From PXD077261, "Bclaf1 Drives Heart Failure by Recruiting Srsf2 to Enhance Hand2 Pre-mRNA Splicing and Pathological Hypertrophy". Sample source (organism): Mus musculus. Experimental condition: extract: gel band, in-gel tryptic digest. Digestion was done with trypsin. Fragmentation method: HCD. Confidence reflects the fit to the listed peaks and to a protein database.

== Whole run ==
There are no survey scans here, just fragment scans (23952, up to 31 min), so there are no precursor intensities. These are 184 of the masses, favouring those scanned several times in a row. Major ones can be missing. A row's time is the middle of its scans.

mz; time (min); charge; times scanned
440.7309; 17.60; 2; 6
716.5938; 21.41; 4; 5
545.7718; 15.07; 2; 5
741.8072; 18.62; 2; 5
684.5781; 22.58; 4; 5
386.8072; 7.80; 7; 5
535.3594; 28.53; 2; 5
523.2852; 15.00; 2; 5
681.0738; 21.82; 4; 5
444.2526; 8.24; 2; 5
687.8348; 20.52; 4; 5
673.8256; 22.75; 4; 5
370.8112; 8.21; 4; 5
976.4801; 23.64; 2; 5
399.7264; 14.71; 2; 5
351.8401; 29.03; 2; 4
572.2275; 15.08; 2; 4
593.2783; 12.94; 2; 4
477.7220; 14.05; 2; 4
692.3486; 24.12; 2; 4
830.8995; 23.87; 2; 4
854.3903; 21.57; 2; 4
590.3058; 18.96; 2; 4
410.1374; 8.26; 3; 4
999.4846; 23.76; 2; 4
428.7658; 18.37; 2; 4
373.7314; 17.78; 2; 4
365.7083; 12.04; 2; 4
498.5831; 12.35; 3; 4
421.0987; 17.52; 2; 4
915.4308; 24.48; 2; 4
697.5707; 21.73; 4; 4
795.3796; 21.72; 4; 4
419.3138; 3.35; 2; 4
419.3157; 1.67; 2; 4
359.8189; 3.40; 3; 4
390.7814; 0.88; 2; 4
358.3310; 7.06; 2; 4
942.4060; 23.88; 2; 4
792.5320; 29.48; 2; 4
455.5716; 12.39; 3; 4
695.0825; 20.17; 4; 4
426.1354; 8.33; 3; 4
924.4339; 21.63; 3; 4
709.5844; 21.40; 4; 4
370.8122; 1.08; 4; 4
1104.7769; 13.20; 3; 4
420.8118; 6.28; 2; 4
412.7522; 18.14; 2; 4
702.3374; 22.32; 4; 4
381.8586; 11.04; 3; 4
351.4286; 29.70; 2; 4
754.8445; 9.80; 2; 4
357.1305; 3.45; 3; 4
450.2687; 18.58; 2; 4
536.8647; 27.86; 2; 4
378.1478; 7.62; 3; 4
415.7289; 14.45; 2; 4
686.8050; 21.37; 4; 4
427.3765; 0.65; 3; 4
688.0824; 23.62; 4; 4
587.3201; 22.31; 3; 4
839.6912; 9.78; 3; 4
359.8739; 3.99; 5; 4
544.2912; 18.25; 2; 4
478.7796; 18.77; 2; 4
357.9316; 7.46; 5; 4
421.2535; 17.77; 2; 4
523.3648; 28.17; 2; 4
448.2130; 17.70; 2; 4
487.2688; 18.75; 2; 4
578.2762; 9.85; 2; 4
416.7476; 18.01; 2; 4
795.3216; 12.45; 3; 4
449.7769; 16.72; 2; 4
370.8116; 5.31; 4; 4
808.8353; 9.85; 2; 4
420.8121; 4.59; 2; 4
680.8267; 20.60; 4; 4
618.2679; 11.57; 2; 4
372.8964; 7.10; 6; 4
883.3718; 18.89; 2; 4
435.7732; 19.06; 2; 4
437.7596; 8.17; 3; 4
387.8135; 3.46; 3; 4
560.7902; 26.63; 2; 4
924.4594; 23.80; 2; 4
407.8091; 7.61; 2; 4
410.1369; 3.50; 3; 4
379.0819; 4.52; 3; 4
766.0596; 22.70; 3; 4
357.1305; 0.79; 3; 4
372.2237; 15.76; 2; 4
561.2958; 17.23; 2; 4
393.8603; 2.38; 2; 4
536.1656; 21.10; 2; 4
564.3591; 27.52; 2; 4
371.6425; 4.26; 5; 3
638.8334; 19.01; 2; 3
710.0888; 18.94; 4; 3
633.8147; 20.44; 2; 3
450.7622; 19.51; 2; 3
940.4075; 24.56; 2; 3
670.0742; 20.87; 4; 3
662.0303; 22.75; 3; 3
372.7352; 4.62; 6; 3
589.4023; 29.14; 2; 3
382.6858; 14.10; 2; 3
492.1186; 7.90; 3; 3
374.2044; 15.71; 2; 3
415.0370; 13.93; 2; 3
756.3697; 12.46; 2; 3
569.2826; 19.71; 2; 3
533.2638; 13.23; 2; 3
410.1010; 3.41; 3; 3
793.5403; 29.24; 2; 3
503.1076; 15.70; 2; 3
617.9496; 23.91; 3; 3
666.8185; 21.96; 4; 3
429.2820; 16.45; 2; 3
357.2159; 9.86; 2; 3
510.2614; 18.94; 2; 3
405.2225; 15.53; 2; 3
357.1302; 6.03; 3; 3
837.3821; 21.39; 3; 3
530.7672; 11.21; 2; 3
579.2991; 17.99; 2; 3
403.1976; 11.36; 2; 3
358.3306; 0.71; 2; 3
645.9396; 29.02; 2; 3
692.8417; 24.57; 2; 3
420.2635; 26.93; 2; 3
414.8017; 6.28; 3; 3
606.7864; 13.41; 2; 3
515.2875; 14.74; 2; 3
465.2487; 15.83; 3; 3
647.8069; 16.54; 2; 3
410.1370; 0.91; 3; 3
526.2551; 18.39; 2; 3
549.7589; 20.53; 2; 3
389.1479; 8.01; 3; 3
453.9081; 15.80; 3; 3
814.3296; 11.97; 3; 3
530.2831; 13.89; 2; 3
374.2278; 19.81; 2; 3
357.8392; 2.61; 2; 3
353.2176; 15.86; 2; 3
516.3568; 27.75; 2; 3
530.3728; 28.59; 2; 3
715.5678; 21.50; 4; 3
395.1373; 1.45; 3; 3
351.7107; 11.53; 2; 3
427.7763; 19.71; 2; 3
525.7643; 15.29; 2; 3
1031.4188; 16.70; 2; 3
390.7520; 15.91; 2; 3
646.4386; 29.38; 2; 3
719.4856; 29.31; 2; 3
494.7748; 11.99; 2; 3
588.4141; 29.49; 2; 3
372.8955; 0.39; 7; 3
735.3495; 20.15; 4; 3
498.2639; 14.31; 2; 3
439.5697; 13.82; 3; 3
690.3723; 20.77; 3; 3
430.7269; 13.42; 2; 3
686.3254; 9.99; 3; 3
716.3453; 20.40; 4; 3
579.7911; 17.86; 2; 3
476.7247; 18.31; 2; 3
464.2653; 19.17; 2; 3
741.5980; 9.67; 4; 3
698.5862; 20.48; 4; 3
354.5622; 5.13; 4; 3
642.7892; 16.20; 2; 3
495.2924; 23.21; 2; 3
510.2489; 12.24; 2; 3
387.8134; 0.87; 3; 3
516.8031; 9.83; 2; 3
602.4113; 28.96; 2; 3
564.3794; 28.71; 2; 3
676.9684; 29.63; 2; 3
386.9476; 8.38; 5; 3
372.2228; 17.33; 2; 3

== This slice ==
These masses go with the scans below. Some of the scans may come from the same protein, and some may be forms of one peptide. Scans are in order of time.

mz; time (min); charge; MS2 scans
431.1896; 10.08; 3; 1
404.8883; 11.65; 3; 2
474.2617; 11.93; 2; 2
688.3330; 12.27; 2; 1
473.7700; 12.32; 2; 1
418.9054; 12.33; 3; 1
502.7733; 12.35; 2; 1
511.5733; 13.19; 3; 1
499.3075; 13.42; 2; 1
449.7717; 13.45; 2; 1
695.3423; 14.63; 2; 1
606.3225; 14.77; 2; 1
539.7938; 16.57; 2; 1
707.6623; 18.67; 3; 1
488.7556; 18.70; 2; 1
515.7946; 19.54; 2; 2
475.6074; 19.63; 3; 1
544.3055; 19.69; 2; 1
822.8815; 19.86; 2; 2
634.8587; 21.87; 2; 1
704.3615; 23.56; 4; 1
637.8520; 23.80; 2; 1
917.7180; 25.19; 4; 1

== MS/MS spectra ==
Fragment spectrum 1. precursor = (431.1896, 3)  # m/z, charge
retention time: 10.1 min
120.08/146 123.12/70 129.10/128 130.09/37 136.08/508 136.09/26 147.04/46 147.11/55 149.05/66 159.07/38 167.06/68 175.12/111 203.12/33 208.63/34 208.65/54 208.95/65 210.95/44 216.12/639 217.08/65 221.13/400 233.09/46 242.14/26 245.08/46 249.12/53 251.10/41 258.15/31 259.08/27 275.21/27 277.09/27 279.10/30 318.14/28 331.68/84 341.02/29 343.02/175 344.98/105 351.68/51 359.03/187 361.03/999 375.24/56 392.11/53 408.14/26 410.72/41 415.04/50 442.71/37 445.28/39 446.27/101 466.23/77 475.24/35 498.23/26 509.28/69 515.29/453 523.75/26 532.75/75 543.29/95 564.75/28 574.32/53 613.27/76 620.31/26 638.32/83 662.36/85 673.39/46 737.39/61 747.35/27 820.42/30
Assigned peaks: y1-18 = 129.10, y1-17 = 130.09, immonium Y = 136.08, y1 = 147.11, a2 = 251.10, y2 = 275.21, b2 = 279.10, b3 = 408.14, y7-64^2 = 410.72, y7^2 = 442.71, y4-64 = 445.28, y8-18^2 = 498.23, y4 = 509.28, y9-64^2 = 532.75, y9^2 = 564.75, y5-64 = 574.32, y5-18 = 620.31, y5 = 638.32, y6-64 = 673.39, y6 = 737.39
Leading candidate: YDEM[Oxidation]VESM[Oxidation]KK
Posterior probability: 99%

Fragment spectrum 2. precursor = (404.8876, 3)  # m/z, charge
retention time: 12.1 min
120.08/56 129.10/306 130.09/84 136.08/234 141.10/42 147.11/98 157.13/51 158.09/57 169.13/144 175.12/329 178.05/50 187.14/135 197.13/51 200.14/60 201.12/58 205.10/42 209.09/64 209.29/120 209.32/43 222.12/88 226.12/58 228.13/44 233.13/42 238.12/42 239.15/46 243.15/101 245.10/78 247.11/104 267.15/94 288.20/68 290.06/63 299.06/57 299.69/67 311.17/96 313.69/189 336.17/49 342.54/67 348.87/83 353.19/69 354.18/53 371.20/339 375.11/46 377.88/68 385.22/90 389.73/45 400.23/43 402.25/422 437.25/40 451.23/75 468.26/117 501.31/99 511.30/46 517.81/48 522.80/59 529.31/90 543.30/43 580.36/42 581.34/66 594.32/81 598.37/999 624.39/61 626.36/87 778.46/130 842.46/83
Assigned peaks: y1-17 = 158.09, int PV-28 = 169.13, y1 = 175.12, int PV = 197.13, int NI-28 = 200.14, b2-17 = 226.12, int NI = 228.13, b2 = 243.15, int PM[Oxidation] = 245.10, y2 = 288.20, y5^2 = 299.69, int PVN = 311.17, b3-18 = 353.19, b3-17 = 354.18, b3 = 371.20, y3-17 = 385.22, y3 = 402.25, b4-17 = 451.23, b4 = 468.26, y4 = 501.31, y5-17 = 581.34, y5 = 598.37, y7-64 = 778.46, y7 = 842.46
Leading candidate: NKQPM[Oxidation]PVNIR
Posterior probability: 99%

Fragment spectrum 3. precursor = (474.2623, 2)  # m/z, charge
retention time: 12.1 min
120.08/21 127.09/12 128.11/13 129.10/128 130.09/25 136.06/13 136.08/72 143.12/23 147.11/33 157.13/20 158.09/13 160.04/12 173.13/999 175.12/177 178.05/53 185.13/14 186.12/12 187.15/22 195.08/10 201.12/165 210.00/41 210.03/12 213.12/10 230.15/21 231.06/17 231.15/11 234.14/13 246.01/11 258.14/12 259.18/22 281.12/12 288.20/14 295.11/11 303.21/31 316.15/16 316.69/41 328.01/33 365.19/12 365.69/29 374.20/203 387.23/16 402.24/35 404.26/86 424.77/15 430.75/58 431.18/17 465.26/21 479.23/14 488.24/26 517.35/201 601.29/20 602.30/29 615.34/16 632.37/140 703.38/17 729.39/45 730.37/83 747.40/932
Assigned peaks: y1-17 = 158.09, a2 = 173.13, y1 = 175.12, b2 = 201.12, int TK = 230.15, int N[Deamidated]D = 231.06, y4^2 = 259.18, y2 = 303.21, b3 = 316.15, y5^2 = 316.69, y6-17^2 = 365.69, y6^2 = 374.20, y3-17 = 387.23, y3 = 404.26, y7^2 = 430.75, b4 = 431.18, y4 = 517.35, y5 = 632.37, y6-18 = 729.39, y6-17 = 730.37, y6 = 747.40
Leading candidate: SLN[Deamidated]DITKR
Posterior probability: 99%

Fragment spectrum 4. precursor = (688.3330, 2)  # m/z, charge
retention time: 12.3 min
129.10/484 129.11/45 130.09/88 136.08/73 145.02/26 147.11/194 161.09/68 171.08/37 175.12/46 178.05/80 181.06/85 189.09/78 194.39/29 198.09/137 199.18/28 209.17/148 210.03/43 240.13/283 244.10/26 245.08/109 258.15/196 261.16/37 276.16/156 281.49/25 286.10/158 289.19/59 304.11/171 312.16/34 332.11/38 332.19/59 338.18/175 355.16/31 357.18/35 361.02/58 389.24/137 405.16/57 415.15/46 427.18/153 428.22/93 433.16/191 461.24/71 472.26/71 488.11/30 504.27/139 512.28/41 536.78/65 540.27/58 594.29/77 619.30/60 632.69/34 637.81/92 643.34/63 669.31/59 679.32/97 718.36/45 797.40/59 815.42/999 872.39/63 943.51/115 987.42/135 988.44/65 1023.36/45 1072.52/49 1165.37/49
Assigned peaks: y1-18 = 129.10, y1-17 = 130.09, y1 = 147.11, a2 = 161.09, b2-18 = 171.08, b2 = 189.09, int DE = 245.08, y2-18 = 258.15, y2 = 276.16, b3-18 = 286.10, b3 = 304.11, int PVD = 312.16, int SDE = 332.11, y3 = 389.24, a4 = 405.16, b4-18 = 415.15, int PVDD = 427.18, b4 = 433.16, y8^2 = 472.26, y4 = 504.27, y9^2 = 536.78, int PVDDI = 540.27, y10^2 = 594.29, y5 = 619.30, y11^2 = 637.81, int PVDDIE = 669.31, precursor-18^2 = 679.32, y6 = 718.36, y7-18 = 797.40, y7 = 815.42, b8 = 872.39, y8 = 943.51, b9 = 987.42
Leading candidate: TSDEKPVDDIEK
Posterior probability: 99%

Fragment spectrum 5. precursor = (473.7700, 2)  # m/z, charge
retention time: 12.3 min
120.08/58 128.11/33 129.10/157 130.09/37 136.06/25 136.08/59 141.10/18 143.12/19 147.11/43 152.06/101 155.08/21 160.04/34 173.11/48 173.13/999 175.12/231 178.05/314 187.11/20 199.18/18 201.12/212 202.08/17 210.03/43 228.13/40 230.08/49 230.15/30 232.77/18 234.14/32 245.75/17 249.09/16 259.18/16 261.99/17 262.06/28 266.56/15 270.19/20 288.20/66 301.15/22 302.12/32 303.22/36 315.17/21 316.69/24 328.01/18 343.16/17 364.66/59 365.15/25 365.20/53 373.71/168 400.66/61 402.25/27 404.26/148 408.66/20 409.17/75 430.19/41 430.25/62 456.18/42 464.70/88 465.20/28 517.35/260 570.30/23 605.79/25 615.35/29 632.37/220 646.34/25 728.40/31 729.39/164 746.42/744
Against scan 3, the neutral mass is about 0.98 Da lighter. Recurring here: that scan's b2, y1, y2, y3, y4, y4^2, y5 and y5^2. Moved by the same mass, divided by the ion's charge: that scan's b3 to 315.17, b4 to 430.19, y6 to 746.42, y6^2 to 373.71, y7^2 to 430.25.
Assigned peaks: a2 = 173.13, y1 = 175.12, b2 = 201.12, int ND-28 = 202.08, int LN = 228.13, int ND = 230.08, int TK = 230.15, y4^2 = 259.18, y2 = 303.22, b3 = 315.17, y5^2 = 316.69, int LND = 343.16, y6-17^2 = 365.20, y6^2 = 373.71, y3 = 404.26, b4 = 430.19, y7^2 = 430.25, y4 = 517.35, y5-17 = 615.35, y5 = 632.37, y6-18 = 728.40, y6-17 = 729.39, y6 = 746.42
Leading candidate: SLNDITKR
Posterior probability: 99%

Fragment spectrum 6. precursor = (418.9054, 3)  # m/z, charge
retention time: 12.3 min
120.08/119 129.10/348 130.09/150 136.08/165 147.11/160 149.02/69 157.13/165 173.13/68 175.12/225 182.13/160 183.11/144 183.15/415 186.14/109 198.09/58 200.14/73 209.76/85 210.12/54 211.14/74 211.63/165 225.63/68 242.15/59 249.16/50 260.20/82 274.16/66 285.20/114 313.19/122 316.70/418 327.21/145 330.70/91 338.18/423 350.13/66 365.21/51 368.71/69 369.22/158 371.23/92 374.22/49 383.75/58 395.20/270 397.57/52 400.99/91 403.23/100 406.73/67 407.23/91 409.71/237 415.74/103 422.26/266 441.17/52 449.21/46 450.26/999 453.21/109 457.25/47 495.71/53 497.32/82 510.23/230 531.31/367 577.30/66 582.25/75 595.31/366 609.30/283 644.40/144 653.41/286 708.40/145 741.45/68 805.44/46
Assigned peaks: y1-18 = 129.10, y1-17 = 130.09, y1 = 147.11, a1 = 186.14, b3^2 = 225.63, y2 = 260.20, b4^2 = 274.16, a2 = 285.20, b2 = 313.19, b5^2 = 330.70, b6-18^2 = 365.21, y7-64^2 = 371.23, b6^2 = 374.22, precursor-64^3 = 397.57, y7^2 = 403.23, y3 = 407.23, b7-18^2 = 415.74, a3 = 422.26, int ISTM[Oxidation] = 449.21, b3 = 450.26, y5-64 = 531.31, y5-18 = 577.30, y5 = 595.31, y6-64 = 644.40, y6 = 708.40, y7-64 = 741.45, y7 = 805.44
Leading candidate: [Carbamidomethyl]-RVHPISTM[Oxidation]IK
Posterior probability: 60%
Other candidates: RVH[Carbamidomethyl]PISTM[Oxidation]IK (confidence 10%)

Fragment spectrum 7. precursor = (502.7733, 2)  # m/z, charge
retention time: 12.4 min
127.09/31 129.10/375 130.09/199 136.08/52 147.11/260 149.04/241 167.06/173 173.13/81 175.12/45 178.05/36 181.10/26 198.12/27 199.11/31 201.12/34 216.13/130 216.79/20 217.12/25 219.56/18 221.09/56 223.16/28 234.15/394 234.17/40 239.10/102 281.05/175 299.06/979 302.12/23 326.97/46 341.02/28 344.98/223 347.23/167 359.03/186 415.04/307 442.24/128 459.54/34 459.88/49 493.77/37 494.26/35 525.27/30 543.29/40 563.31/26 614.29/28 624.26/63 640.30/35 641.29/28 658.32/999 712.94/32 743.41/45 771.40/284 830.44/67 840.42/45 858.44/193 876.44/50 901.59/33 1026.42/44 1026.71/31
Assigned peaks: y1-18 = 129.10, y1-17 = 130.09, y1 = 147.11, int LS-28 = 173.13, int LS = 201.12, y2-18 = 216.13, y2-17 = 217.12, y2 = 234.15, y3 = 347.23, b3 = 442.24, precursor-18^2 = 493.77, precursor-17^2 = 494.26, b4-18 = 525.27, b4 = 543.29, y5 = 563.31, b5-18 = 640.30, b5-17 = 641.29, b5 = 658.32, a6 = 743.41, b6 = 771.40, a7 = 830.44, b7-18 = 840.42, b7 = 858.44
Leading candidate: [Carbamidomethyl]-RIDTDLSK
Posterior probability: 60%
Other candidates: RID[Carbamidomethyl]TDLSK (confidence 15%)

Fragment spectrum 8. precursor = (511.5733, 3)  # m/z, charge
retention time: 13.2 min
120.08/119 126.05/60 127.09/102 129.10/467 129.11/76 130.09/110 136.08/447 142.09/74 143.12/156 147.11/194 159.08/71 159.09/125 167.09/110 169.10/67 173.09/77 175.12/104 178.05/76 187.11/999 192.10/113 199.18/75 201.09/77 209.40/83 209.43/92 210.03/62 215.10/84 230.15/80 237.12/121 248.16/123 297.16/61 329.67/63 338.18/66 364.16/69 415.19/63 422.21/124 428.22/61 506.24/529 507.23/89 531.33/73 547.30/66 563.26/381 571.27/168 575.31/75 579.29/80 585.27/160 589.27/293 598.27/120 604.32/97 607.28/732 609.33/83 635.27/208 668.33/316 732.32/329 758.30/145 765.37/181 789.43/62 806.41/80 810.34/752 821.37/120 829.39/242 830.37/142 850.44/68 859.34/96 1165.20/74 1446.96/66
Assigned peaks: immonium F = 120.08, y1-18 = 129.10, a1 = 129.11, y1-17 = 130.09, y1 = 147.11, y7^2 = 415.19, b4 = 506.24, b10-17^2 = 563.26, y5-64 = 571.27, a5 = 579.29, b5-18 = 589.27, b5 = 607.28, y5 = 635.27, y6-64 = 668.33, y6 = 732.32, y7 = 829.39
Leading candidate: RSFDTPPPPM[Oxidation]DEK
Posterior probability: 99%

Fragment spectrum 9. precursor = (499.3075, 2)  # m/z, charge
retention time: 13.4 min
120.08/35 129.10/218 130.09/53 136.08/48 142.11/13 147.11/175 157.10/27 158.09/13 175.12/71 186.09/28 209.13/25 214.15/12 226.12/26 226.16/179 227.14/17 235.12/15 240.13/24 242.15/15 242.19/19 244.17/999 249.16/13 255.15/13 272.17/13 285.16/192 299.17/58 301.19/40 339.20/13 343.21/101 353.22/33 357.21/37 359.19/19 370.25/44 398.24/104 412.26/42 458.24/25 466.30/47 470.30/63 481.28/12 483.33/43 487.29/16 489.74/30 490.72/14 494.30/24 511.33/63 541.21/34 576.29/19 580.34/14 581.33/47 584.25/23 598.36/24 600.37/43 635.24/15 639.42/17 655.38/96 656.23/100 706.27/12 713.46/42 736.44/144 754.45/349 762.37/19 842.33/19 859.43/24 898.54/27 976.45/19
Assigned peaks: a2 = 129.10, y1-17 = 130.09, y1 = 147.11, b2 = 157.10, int GQ-28 = 158.09, int GQ = 186.09, int QL-28 = 214.15, y2-18 = 226.16, y2-17 = 227.14, int QL = 242.15, int LK = 242.19, y2 = 244.17, b3 = 285.16, int GQL = 299.17, int LKD = 357.21, y3 = 359.19, a4 = 370.25, b4 = 398.24, y7-18^2 = 412.26, int LLKD = 470.30, a5 = 483.33, b5-17 = 494.30, b5 = 511.33, y5 = 600.37, b6 = 639.42, y6 = 713.46, b7-18 = 736.44, b7 = 754.45, y8 = 898.54
Leading candidate: VGQLLKDPK
Posterior probability: 99%

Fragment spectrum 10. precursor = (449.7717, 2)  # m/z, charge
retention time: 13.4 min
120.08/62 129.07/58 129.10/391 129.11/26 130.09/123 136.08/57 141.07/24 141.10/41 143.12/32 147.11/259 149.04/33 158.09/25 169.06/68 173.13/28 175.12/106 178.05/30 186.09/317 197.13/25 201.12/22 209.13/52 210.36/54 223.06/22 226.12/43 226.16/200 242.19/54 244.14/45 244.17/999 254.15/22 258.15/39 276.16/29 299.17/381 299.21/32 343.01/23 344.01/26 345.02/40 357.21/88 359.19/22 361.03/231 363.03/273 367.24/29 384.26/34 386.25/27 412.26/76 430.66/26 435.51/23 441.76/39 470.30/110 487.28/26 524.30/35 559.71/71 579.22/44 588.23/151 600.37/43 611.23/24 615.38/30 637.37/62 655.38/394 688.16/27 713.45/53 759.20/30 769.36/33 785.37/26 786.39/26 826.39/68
Against scan 9, this peptide measures about 99.07 Da lighter. Recurring here: that scan's y1, y2, y3, y5 and y6. Shifted by that mass: scan 9's b3 to 186.09 (b2 here), b4 to 299.17 (b3 here), b5 to 412.26 (b4 here), b7 to 655.38 (b6 here).
Assigned peaks: y1-18 = 129.10, y1-17 = 130.09, y1 = 147.11, a2 = 158.09, b2-17 = 169.06, b2 = 186.09, y2-18 = 226.16, int LK = 242.19, y2 = 244.17, b3 = 299.17, int LKD = 357.21, y3 = 359.19, a4 = 384.26, b4 = 412.26, y4 = 487.28, y5 = 600.37, b6-18 = 637.37, b6 = 655.38, y6 = 713.45
Leading candidate: GQLLKDPK
Posterior probability: 99%

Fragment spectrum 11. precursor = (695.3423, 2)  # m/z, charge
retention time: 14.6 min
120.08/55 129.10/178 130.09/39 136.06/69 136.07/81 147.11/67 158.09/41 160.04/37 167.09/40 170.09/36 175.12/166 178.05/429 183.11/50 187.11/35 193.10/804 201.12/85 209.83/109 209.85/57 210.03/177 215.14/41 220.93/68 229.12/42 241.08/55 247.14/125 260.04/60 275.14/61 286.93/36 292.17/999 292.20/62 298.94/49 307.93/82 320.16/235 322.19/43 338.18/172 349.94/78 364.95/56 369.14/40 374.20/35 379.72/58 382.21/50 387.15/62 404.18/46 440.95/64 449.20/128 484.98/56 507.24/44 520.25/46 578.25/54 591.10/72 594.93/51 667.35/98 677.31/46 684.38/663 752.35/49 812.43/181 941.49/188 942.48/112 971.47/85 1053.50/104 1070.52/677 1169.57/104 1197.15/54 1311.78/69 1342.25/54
Assigned peaks: immonium Y = 136.07, y1-17 = 158.09, y1 = 175.12, a1 = 193.10, a2 = 292.17, b2 = 320.16, int EEQ-18 = 369.14, int PGNL = 382.21, int EEQ = 387.15, b3 = 449.20, b4 = 578.25, y6-17 = 667.35, y6 = 684.38, y7 = 812.43, y8 = 941.49, y9-17 = 1053.50, y9 = 1070.52, y10 = 1169.57
Leading candidate: [Carbamidomethyl]-YVEEQPGNLQR
Posterior probability: 85%

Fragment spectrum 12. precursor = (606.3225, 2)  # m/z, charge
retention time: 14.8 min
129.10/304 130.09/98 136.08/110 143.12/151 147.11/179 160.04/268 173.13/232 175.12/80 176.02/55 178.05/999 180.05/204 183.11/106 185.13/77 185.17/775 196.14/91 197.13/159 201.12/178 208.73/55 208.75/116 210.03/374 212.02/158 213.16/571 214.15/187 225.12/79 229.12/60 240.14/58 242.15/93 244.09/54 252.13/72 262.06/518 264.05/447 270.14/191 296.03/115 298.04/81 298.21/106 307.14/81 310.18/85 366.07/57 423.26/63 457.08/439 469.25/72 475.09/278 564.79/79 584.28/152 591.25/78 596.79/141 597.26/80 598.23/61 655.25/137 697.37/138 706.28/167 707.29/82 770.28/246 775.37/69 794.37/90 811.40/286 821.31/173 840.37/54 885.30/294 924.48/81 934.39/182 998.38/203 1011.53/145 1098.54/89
Assigned peaks: y1-18 = 129.10, y1-17 = 130.09, y1 = 147.11, a2 = 173.13, b2-18 = 183.11, b2 = 201.12, b3-18 = 270.14, y4 = 469.25, y5 = 584.28, y6 = 697.37, y7-17 = 794.37, y7 = 811.40, y8 = 924.48, y9 = 1011.53, y10 = 1098.54
Leading candidate: LSSLNLDNHAK
Posterior probability: 99%

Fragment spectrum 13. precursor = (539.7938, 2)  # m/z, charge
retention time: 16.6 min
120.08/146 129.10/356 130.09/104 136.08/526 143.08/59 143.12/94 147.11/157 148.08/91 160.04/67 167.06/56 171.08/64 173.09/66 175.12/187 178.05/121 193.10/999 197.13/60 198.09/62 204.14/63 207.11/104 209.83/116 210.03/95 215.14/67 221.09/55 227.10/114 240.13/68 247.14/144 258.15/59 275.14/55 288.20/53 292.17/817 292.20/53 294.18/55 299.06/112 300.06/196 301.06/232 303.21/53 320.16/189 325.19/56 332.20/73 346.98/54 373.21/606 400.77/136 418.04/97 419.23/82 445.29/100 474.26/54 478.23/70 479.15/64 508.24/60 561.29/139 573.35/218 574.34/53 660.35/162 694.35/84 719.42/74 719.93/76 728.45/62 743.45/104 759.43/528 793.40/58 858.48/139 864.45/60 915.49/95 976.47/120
Assigned peaks: y1-18 = 129.10, y1-17 = 130.09, immonium Y = 136.08, y1 = 147.11, a1 = 193.10, b1 = 221.09, int PE = 227.10, y2-18 = 258.15, a2 = 292.17, b2 = 320.16, y3 = 373.21, b3 = 419.23, y4 = 474.26, y5 = 561.29, y6 = 660.35, y7 = 759.43, y8 = 858.48
Leading candidate: [Carbamidomethyl]-YVVVSTPEK
Posterior probability: 85%

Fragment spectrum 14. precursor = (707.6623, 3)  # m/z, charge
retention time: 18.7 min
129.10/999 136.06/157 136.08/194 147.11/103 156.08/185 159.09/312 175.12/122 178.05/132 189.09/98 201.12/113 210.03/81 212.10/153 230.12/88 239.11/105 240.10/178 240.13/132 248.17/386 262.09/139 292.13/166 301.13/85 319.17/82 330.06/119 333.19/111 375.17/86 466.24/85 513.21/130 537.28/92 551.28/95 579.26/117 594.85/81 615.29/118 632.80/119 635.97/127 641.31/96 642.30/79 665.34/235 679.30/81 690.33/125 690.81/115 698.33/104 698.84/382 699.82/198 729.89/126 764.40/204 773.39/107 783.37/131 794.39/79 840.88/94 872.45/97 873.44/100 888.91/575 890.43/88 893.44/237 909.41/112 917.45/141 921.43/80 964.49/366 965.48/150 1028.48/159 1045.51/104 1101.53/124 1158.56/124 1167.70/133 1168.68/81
Assigned peaks: immonium Y = 136.08, immonium W = 159.09, y1 = 175.12, a2 = 189.09, int FGS = 292.13, y3 = 319.17, y4 = 466.24, int PNWD = 513.21, y5 = 537.28, y10^2 = 551.28, b9^2 = 579.26, y11^2 = 632.80, y6 = 665.34, b11^2 = 679.30, y12^2 = 690.33, y7 = 764.40, y13^2 = 783.37, y15^2 = 888.91, y8 = 893.44, b16-18^2 = 921.43, y9 = 964.49, y10 = 1101.53
Leading candidate: SEKPNWDYHAEVQAFGSR
Posterior probability: 99%

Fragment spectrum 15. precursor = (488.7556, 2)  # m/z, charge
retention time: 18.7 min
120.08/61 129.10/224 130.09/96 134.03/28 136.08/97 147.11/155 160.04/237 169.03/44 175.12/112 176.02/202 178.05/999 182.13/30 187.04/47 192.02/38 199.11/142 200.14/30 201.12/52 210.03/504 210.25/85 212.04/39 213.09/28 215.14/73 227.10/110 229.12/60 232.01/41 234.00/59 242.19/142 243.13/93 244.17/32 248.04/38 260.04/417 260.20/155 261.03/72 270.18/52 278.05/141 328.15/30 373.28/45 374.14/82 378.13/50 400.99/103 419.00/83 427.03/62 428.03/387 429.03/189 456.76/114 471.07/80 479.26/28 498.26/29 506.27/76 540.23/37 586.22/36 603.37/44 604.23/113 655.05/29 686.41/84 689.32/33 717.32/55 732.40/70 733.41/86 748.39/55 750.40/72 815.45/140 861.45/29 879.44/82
Assigned peaks: y1-18 = 129.10, y1-17 = 130.09, y1 = 147.11, a2 = 199.11, b2 = 227.10, y2-18 = 242.19, y2 = 260.20, y3 = 373.28, b3 = 374.14, precursor-64^2 = 456.76, b5-64 = 540.23, b5-18 = 586.22, y5 = 603.37, b5 = 604.23, y6-64 = 686.41, a6 = 689.32, b6 = 717.32, y6-18 = 732.40, y6 = 750.40, y7-64 = 815.45, y7-18 = 861.45, y7 = 879.44
Leading candidate: PEM[Oxidation]TEILK
Posterior probability: 99%

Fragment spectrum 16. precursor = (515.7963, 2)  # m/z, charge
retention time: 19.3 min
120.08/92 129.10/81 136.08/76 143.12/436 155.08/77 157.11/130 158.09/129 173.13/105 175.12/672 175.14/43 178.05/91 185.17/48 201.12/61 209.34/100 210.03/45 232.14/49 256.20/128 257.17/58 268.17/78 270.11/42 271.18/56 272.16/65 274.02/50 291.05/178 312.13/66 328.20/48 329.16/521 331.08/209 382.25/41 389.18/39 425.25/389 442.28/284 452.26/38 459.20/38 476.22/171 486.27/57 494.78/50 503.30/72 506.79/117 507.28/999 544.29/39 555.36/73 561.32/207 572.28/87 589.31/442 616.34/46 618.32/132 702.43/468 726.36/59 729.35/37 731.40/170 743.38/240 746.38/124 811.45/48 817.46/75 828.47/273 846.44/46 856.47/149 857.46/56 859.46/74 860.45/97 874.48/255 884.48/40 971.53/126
Assigned peaks: immonium F = 120.08, int PG = 155.08, y1-18 = 157.11, y1-17 = 158.09, y1 = 175.12, int IPG = 268.17, y2-17 = 271.18, b3-17 = 312.13, y3-17 = 328.20, b3 = 329.16, y4-17 = 425.25, y4 = 442.28, b4-17 = 459.20, b4 = 476.22, precursor-18^2 = 506.79, precursor-17^2 = 507.28, y5 = 555.36, a5 = 561.32, b5-17 = 572.28, b5 = 589.31, y6 = 702.43, b7-17 = 726.36, b7 = 743.38, y7 = 817.46, a8 = 828.47, b8 = 856.47, y8-17 = 857.46, y8 = 874.48
Leading candidate: RGDFIPGLR
Posterior probability: 90%

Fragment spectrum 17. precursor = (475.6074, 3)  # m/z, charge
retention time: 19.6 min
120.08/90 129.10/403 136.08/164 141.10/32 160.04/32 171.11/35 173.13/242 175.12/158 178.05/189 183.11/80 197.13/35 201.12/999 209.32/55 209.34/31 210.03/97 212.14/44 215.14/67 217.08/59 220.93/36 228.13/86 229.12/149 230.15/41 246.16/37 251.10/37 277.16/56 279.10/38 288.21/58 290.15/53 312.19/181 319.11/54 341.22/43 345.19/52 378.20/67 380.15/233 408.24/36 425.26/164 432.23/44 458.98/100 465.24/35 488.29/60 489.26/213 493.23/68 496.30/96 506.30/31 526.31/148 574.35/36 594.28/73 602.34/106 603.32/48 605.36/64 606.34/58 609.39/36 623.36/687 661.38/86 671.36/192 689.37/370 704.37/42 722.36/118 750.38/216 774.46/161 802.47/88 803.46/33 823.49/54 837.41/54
Assigned peaks: immonium F = 120.08, y1 = 175.12, y2 = 288.21, y5^2 = 312.19, b6^2 = 345.19, y3-17 = 408.24, y3 = 425.26, b3 = 432.23, y9-18^2 = 488.29, b4 = 489.26, y4 = 526.31, a5 = 574.35, b5 = 602.34, y5-18 = 605.36, y5-17 = 606.34, y5 = 623.36, a6 = 661.38, b6-18 = 671.36, b6 = 689.37, a7 = 774.46, b7 = 802.47, y7 = 823.49
Leading candidate: RFQGLSLPTHLR
Posterior probability: 99%

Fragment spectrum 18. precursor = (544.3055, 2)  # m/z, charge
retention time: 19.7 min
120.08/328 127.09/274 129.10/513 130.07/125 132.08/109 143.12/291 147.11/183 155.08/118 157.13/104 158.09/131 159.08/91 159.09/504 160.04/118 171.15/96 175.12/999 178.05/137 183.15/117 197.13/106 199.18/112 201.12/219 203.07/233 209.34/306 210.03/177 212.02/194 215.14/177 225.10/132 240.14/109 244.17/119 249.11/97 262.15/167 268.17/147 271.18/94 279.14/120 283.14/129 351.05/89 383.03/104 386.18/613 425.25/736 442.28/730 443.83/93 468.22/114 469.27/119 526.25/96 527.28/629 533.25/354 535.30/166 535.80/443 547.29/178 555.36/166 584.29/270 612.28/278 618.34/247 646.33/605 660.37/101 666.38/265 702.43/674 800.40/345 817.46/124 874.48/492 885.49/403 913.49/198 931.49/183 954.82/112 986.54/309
Against scan 16, the neutral mass is about 57.02 Da heavier. Shared peaks include scan 16's y1, y4, y5, y6, y7 and y8. Shifted by that mass: that scan's b3 to 386.18, b4 to 533.25, b5 to 646.33, b7 to 800.40, b8 to 913.49.
Assigned peaks: immonium F = 120.08, int PG-28 = 127.09, int PG = 155.08, y1-17 = 158.09, y1 = 175.12, int IPG = 268.17, y2-17 = 271.18, b3 = 386.18, y4-17 = 425.25, y4 = 442.28, b4 = 533.25, precursor-18^2 = 535.30, precursor-17^2 = 535.80, y5 = 555.36, a5 = 618.34, b5 = 646.33, y6 = 702.43, b7 = 800.40, y7 = 817.46, y8 = 874.48, a8 = 885.49, b8 = 913.49
Leading candidate: [Carbamidomethyl]-RGDFIPGLR
Posterior probability: 70%

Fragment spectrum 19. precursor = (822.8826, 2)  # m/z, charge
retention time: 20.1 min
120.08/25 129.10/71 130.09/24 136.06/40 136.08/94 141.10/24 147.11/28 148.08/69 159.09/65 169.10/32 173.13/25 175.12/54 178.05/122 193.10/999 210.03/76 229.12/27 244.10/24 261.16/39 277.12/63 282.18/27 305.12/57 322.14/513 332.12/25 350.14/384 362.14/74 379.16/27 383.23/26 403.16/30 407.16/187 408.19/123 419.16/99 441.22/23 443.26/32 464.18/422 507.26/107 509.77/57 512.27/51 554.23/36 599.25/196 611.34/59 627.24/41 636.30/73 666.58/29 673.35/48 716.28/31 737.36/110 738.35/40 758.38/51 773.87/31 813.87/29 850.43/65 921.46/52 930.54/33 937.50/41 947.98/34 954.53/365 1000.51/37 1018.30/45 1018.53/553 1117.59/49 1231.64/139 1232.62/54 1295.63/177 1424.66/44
Assigned peaks: y1-18 = 129.10, y1-17 = 130.09, immonium Y = 136.08, int PA-28 = 141.10, y1 = 147.11, int PA = 169.10, a1 = 193.10, int EV = 229.12, int EGG = 244.10, y2 = 261.16, int PAL = 282.18, a2 = 322.14, b2-18 = 332.12, b2 = 350.14, a3 = 379.16, int PALT = 383.23, b3 = 407.16, y3 = 408.19, y4-64 = 443.26, b4 = 464.18, y4 = 507.26, y9^2 = 509.77, int PALTE = 512.27, a5 = 599.25, int PALTEV = 611.34, b5 = 627.24, y5 = 636.30, y6-64 = 673.35, y6 = 737.36, precursor-18^2 = 813.87, y7 = 850.43, y9-64 = 954.53, y9-18 = 1000.51, y9 = 1018.53, y10-64 = 1117.59, y12-64 = 1231.64, y12 = 1295.63, y13 = 1424.66
Leading candidate: [Carbamidomethyl]-YEGGYPALTEVM[Oxidation]NK
Posterior probability: 85%

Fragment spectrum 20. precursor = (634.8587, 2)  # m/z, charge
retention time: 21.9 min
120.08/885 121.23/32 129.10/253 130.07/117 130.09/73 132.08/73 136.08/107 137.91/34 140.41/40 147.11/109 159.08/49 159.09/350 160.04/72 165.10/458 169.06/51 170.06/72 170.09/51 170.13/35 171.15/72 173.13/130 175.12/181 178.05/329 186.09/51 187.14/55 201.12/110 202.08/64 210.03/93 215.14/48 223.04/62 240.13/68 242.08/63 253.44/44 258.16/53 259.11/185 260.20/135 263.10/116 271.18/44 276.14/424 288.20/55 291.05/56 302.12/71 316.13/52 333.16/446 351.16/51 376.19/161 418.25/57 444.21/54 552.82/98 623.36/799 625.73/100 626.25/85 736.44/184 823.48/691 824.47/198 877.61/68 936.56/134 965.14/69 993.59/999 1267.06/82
Compared with scan 17, the neutral mass is about 156.10 Da lighter. The peaks in common include that scan's y1, y2, y5 and y7. Moved by the same mass: scan 17's b3 to 276.14 (b2 here), b4 to 333.16 (b3 here).
Assigned peaks: immonium F = 120.08, int LS-28 = 173.13, y1 = 175.12, int QG = 186.09, int LS = 201.12, b2-17 = 259.11, y2-17 = 271.18, b2 = 276.14, y2 = 288.20, b3-17 = 316.13, b3 = 333.16, y10-17^2 = 552.82, y5 = 623.36, y7 = 823.48, y8 = 936.56, y9 = 993.59
Leading candidate: FQGLSLPTHLR
Posterior probability: 99%

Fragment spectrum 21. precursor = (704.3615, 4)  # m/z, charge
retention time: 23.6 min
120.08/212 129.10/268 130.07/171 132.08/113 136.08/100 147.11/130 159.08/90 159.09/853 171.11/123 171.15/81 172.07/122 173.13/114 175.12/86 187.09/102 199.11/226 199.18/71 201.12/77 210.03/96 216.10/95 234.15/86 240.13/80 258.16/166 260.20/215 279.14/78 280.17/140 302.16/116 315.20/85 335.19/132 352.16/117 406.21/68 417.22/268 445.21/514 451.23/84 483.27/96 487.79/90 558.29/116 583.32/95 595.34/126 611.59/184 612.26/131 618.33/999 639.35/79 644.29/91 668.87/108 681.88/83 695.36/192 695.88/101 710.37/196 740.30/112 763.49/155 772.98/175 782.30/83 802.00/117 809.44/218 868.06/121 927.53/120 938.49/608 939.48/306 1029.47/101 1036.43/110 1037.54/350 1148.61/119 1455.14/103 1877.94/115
Assigned peaks: none
Leading candidate: no reliable match

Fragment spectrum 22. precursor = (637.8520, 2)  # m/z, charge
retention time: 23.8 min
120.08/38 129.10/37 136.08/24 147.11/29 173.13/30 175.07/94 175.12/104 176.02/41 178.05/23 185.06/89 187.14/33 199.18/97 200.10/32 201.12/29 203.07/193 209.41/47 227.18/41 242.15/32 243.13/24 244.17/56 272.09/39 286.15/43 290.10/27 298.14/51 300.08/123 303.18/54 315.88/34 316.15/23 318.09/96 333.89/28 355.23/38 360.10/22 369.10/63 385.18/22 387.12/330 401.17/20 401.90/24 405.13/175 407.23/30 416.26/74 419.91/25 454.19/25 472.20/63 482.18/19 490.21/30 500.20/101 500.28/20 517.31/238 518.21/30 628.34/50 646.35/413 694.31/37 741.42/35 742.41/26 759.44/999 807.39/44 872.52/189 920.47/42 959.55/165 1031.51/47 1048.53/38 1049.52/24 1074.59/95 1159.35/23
Assigned peaks: y1-18 = 129.10, immonium Y = 136.08, y1 = 147.11, a2 = 199.18, b2 = 227.18, y2 = 244.17, b3 = 355.23, y3 = 407.23, y5 = 694.31, y6 = 807.39, y7 = 920.47, y8-17 = 1031.51, y8 = 1048.53
Leading candidate: IIQLLDD[Carbamidomethyl]YPK
Posterior probability: 20%
Other candidates: IIQLLD[Carbamidomethyl]DYPK (confidence 20%)

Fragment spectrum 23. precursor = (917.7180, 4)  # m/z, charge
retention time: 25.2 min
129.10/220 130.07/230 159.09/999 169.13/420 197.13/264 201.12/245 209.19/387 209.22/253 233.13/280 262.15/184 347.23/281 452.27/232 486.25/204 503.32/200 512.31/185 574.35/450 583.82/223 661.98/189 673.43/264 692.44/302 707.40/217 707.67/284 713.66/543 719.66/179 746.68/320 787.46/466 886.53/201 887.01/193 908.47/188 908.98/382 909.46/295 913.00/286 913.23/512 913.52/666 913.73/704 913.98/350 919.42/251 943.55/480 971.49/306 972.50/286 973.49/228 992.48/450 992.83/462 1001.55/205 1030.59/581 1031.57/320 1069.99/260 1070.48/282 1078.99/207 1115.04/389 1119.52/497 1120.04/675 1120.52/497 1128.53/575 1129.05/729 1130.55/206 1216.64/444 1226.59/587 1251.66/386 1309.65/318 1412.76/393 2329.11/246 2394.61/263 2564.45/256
Assigned peaks: y1-18 = 129.10, immonium W = 159.09, y3 = 347.23, y5 = 503.32, y6 = 574.35, y7 = 673.43, b20^3 = 719.66, y8 = 787.46, y9 = 886.53, y10 = 943.55, y11 = 1030.59, b20-18^2 = 1069.99, b20^2 = 1078.99, b21-18^2 = 1119.52, b21^2 = 1128.53, y24-18^2 = 1216.64, b23^2 = 1226.59, y25-18^2 = 1309.65
Leading candidate: LGVHALSC[Carbamidomethyl]HGWVLGEH[Carbamidomethyl]GDSSVPVWSGVNVAGVSLK
Posterior probability: 10%
Other candidates: LGVHALSC[Carbamidomethyl]H[Carbamidomethyl]GWVLGEHGDSSVPVWSGVNVAGVSLK (confidence 10%); LGVH[Carbamidomethyl]ALSC[Carbamidomethyl]HGWVLGEHGDSSVPVWSGVNVAGVSLK (confidence 10%)

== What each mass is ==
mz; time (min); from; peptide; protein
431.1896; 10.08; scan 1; YDEM[Oxidation]VESM[Oxidation]KK; Ywhae
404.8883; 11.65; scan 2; NKQPM[Oxidation]PVNIR; Chtop
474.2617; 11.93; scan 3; SLN[Deamidated]DITKR; Atp5po
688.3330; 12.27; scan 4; TSDEKPVDDIEK; Mrpl1
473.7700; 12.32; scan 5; SLNDITKR; Atp5po
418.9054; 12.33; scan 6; [Carbamidomethyl]-RVHPISTM[Oxidation]IK (uncertain); Ldha, if the peptide is right
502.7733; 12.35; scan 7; [Carbamidomethyl]-RIDTDLSK (uncertain); Sdhb, if the peptide is right
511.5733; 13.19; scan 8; RSFDTPPPPM[Oxidation]DEK; Pgam2
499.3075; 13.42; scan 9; VGQLLKDPK; Atp5po
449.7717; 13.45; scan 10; GQLLKDPK; Atp5po
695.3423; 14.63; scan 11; [Carbamidomethyl]-YVEEQPGNLQR; Apool
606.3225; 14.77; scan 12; LSSLNLDNHAK; Mrps35
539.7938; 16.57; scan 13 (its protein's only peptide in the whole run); [Carbamidomethyl]-YVVVSTPEK; Bsg (rests on one peptide)
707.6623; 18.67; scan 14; SEKPNWDYHAEVQAFGSR; Mrpl44
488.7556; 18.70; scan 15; PEM[Oxidation]TEILK; Etfa
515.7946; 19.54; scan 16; RGDFIPGLR; Pdha1
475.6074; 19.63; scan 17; RFQGLSLPTHLR; Mrpl39
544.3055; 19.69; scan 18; [Carbamidomethyl]-RGDFIPGLR (uncertain); Pdha1, if the peptide is right
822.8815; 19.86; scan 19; [Carbamidomethyl]-YEGGYPALTEVM[Oxidation]NK; Nipsnap2
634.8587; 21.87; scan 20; FQGLSLPTHLR; Mrpl39
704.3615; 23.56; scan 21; unassigned; -
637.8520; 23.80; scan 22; IIQLLDD[Carbamidomethyl]YPK (only a guess); Rplp0, if the peptide is right
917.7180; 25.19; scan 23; LGVHALSC[Carbamidomethyl]HGWVLGEH[Carbamidomethyl]GDSSVPVWSGVNVAGVSLK (only a guess); Ldha, if the peptide is right

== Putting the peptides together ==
- Scans 3, 5, 9 and 10: 3 peptides of ATP synthase peripheral stalk subunit OSCP, mitochondrial (Atp5po, Q9DB20). These scans cover residues 65-73 and 91-98 of its 213 residues.
- Scans 17 and 20: 2 peptides of Large ribosomal subunit protein mL39 (Mrpl39, Q9JKF7). These scans cover residues 293-304 of its 336 residues.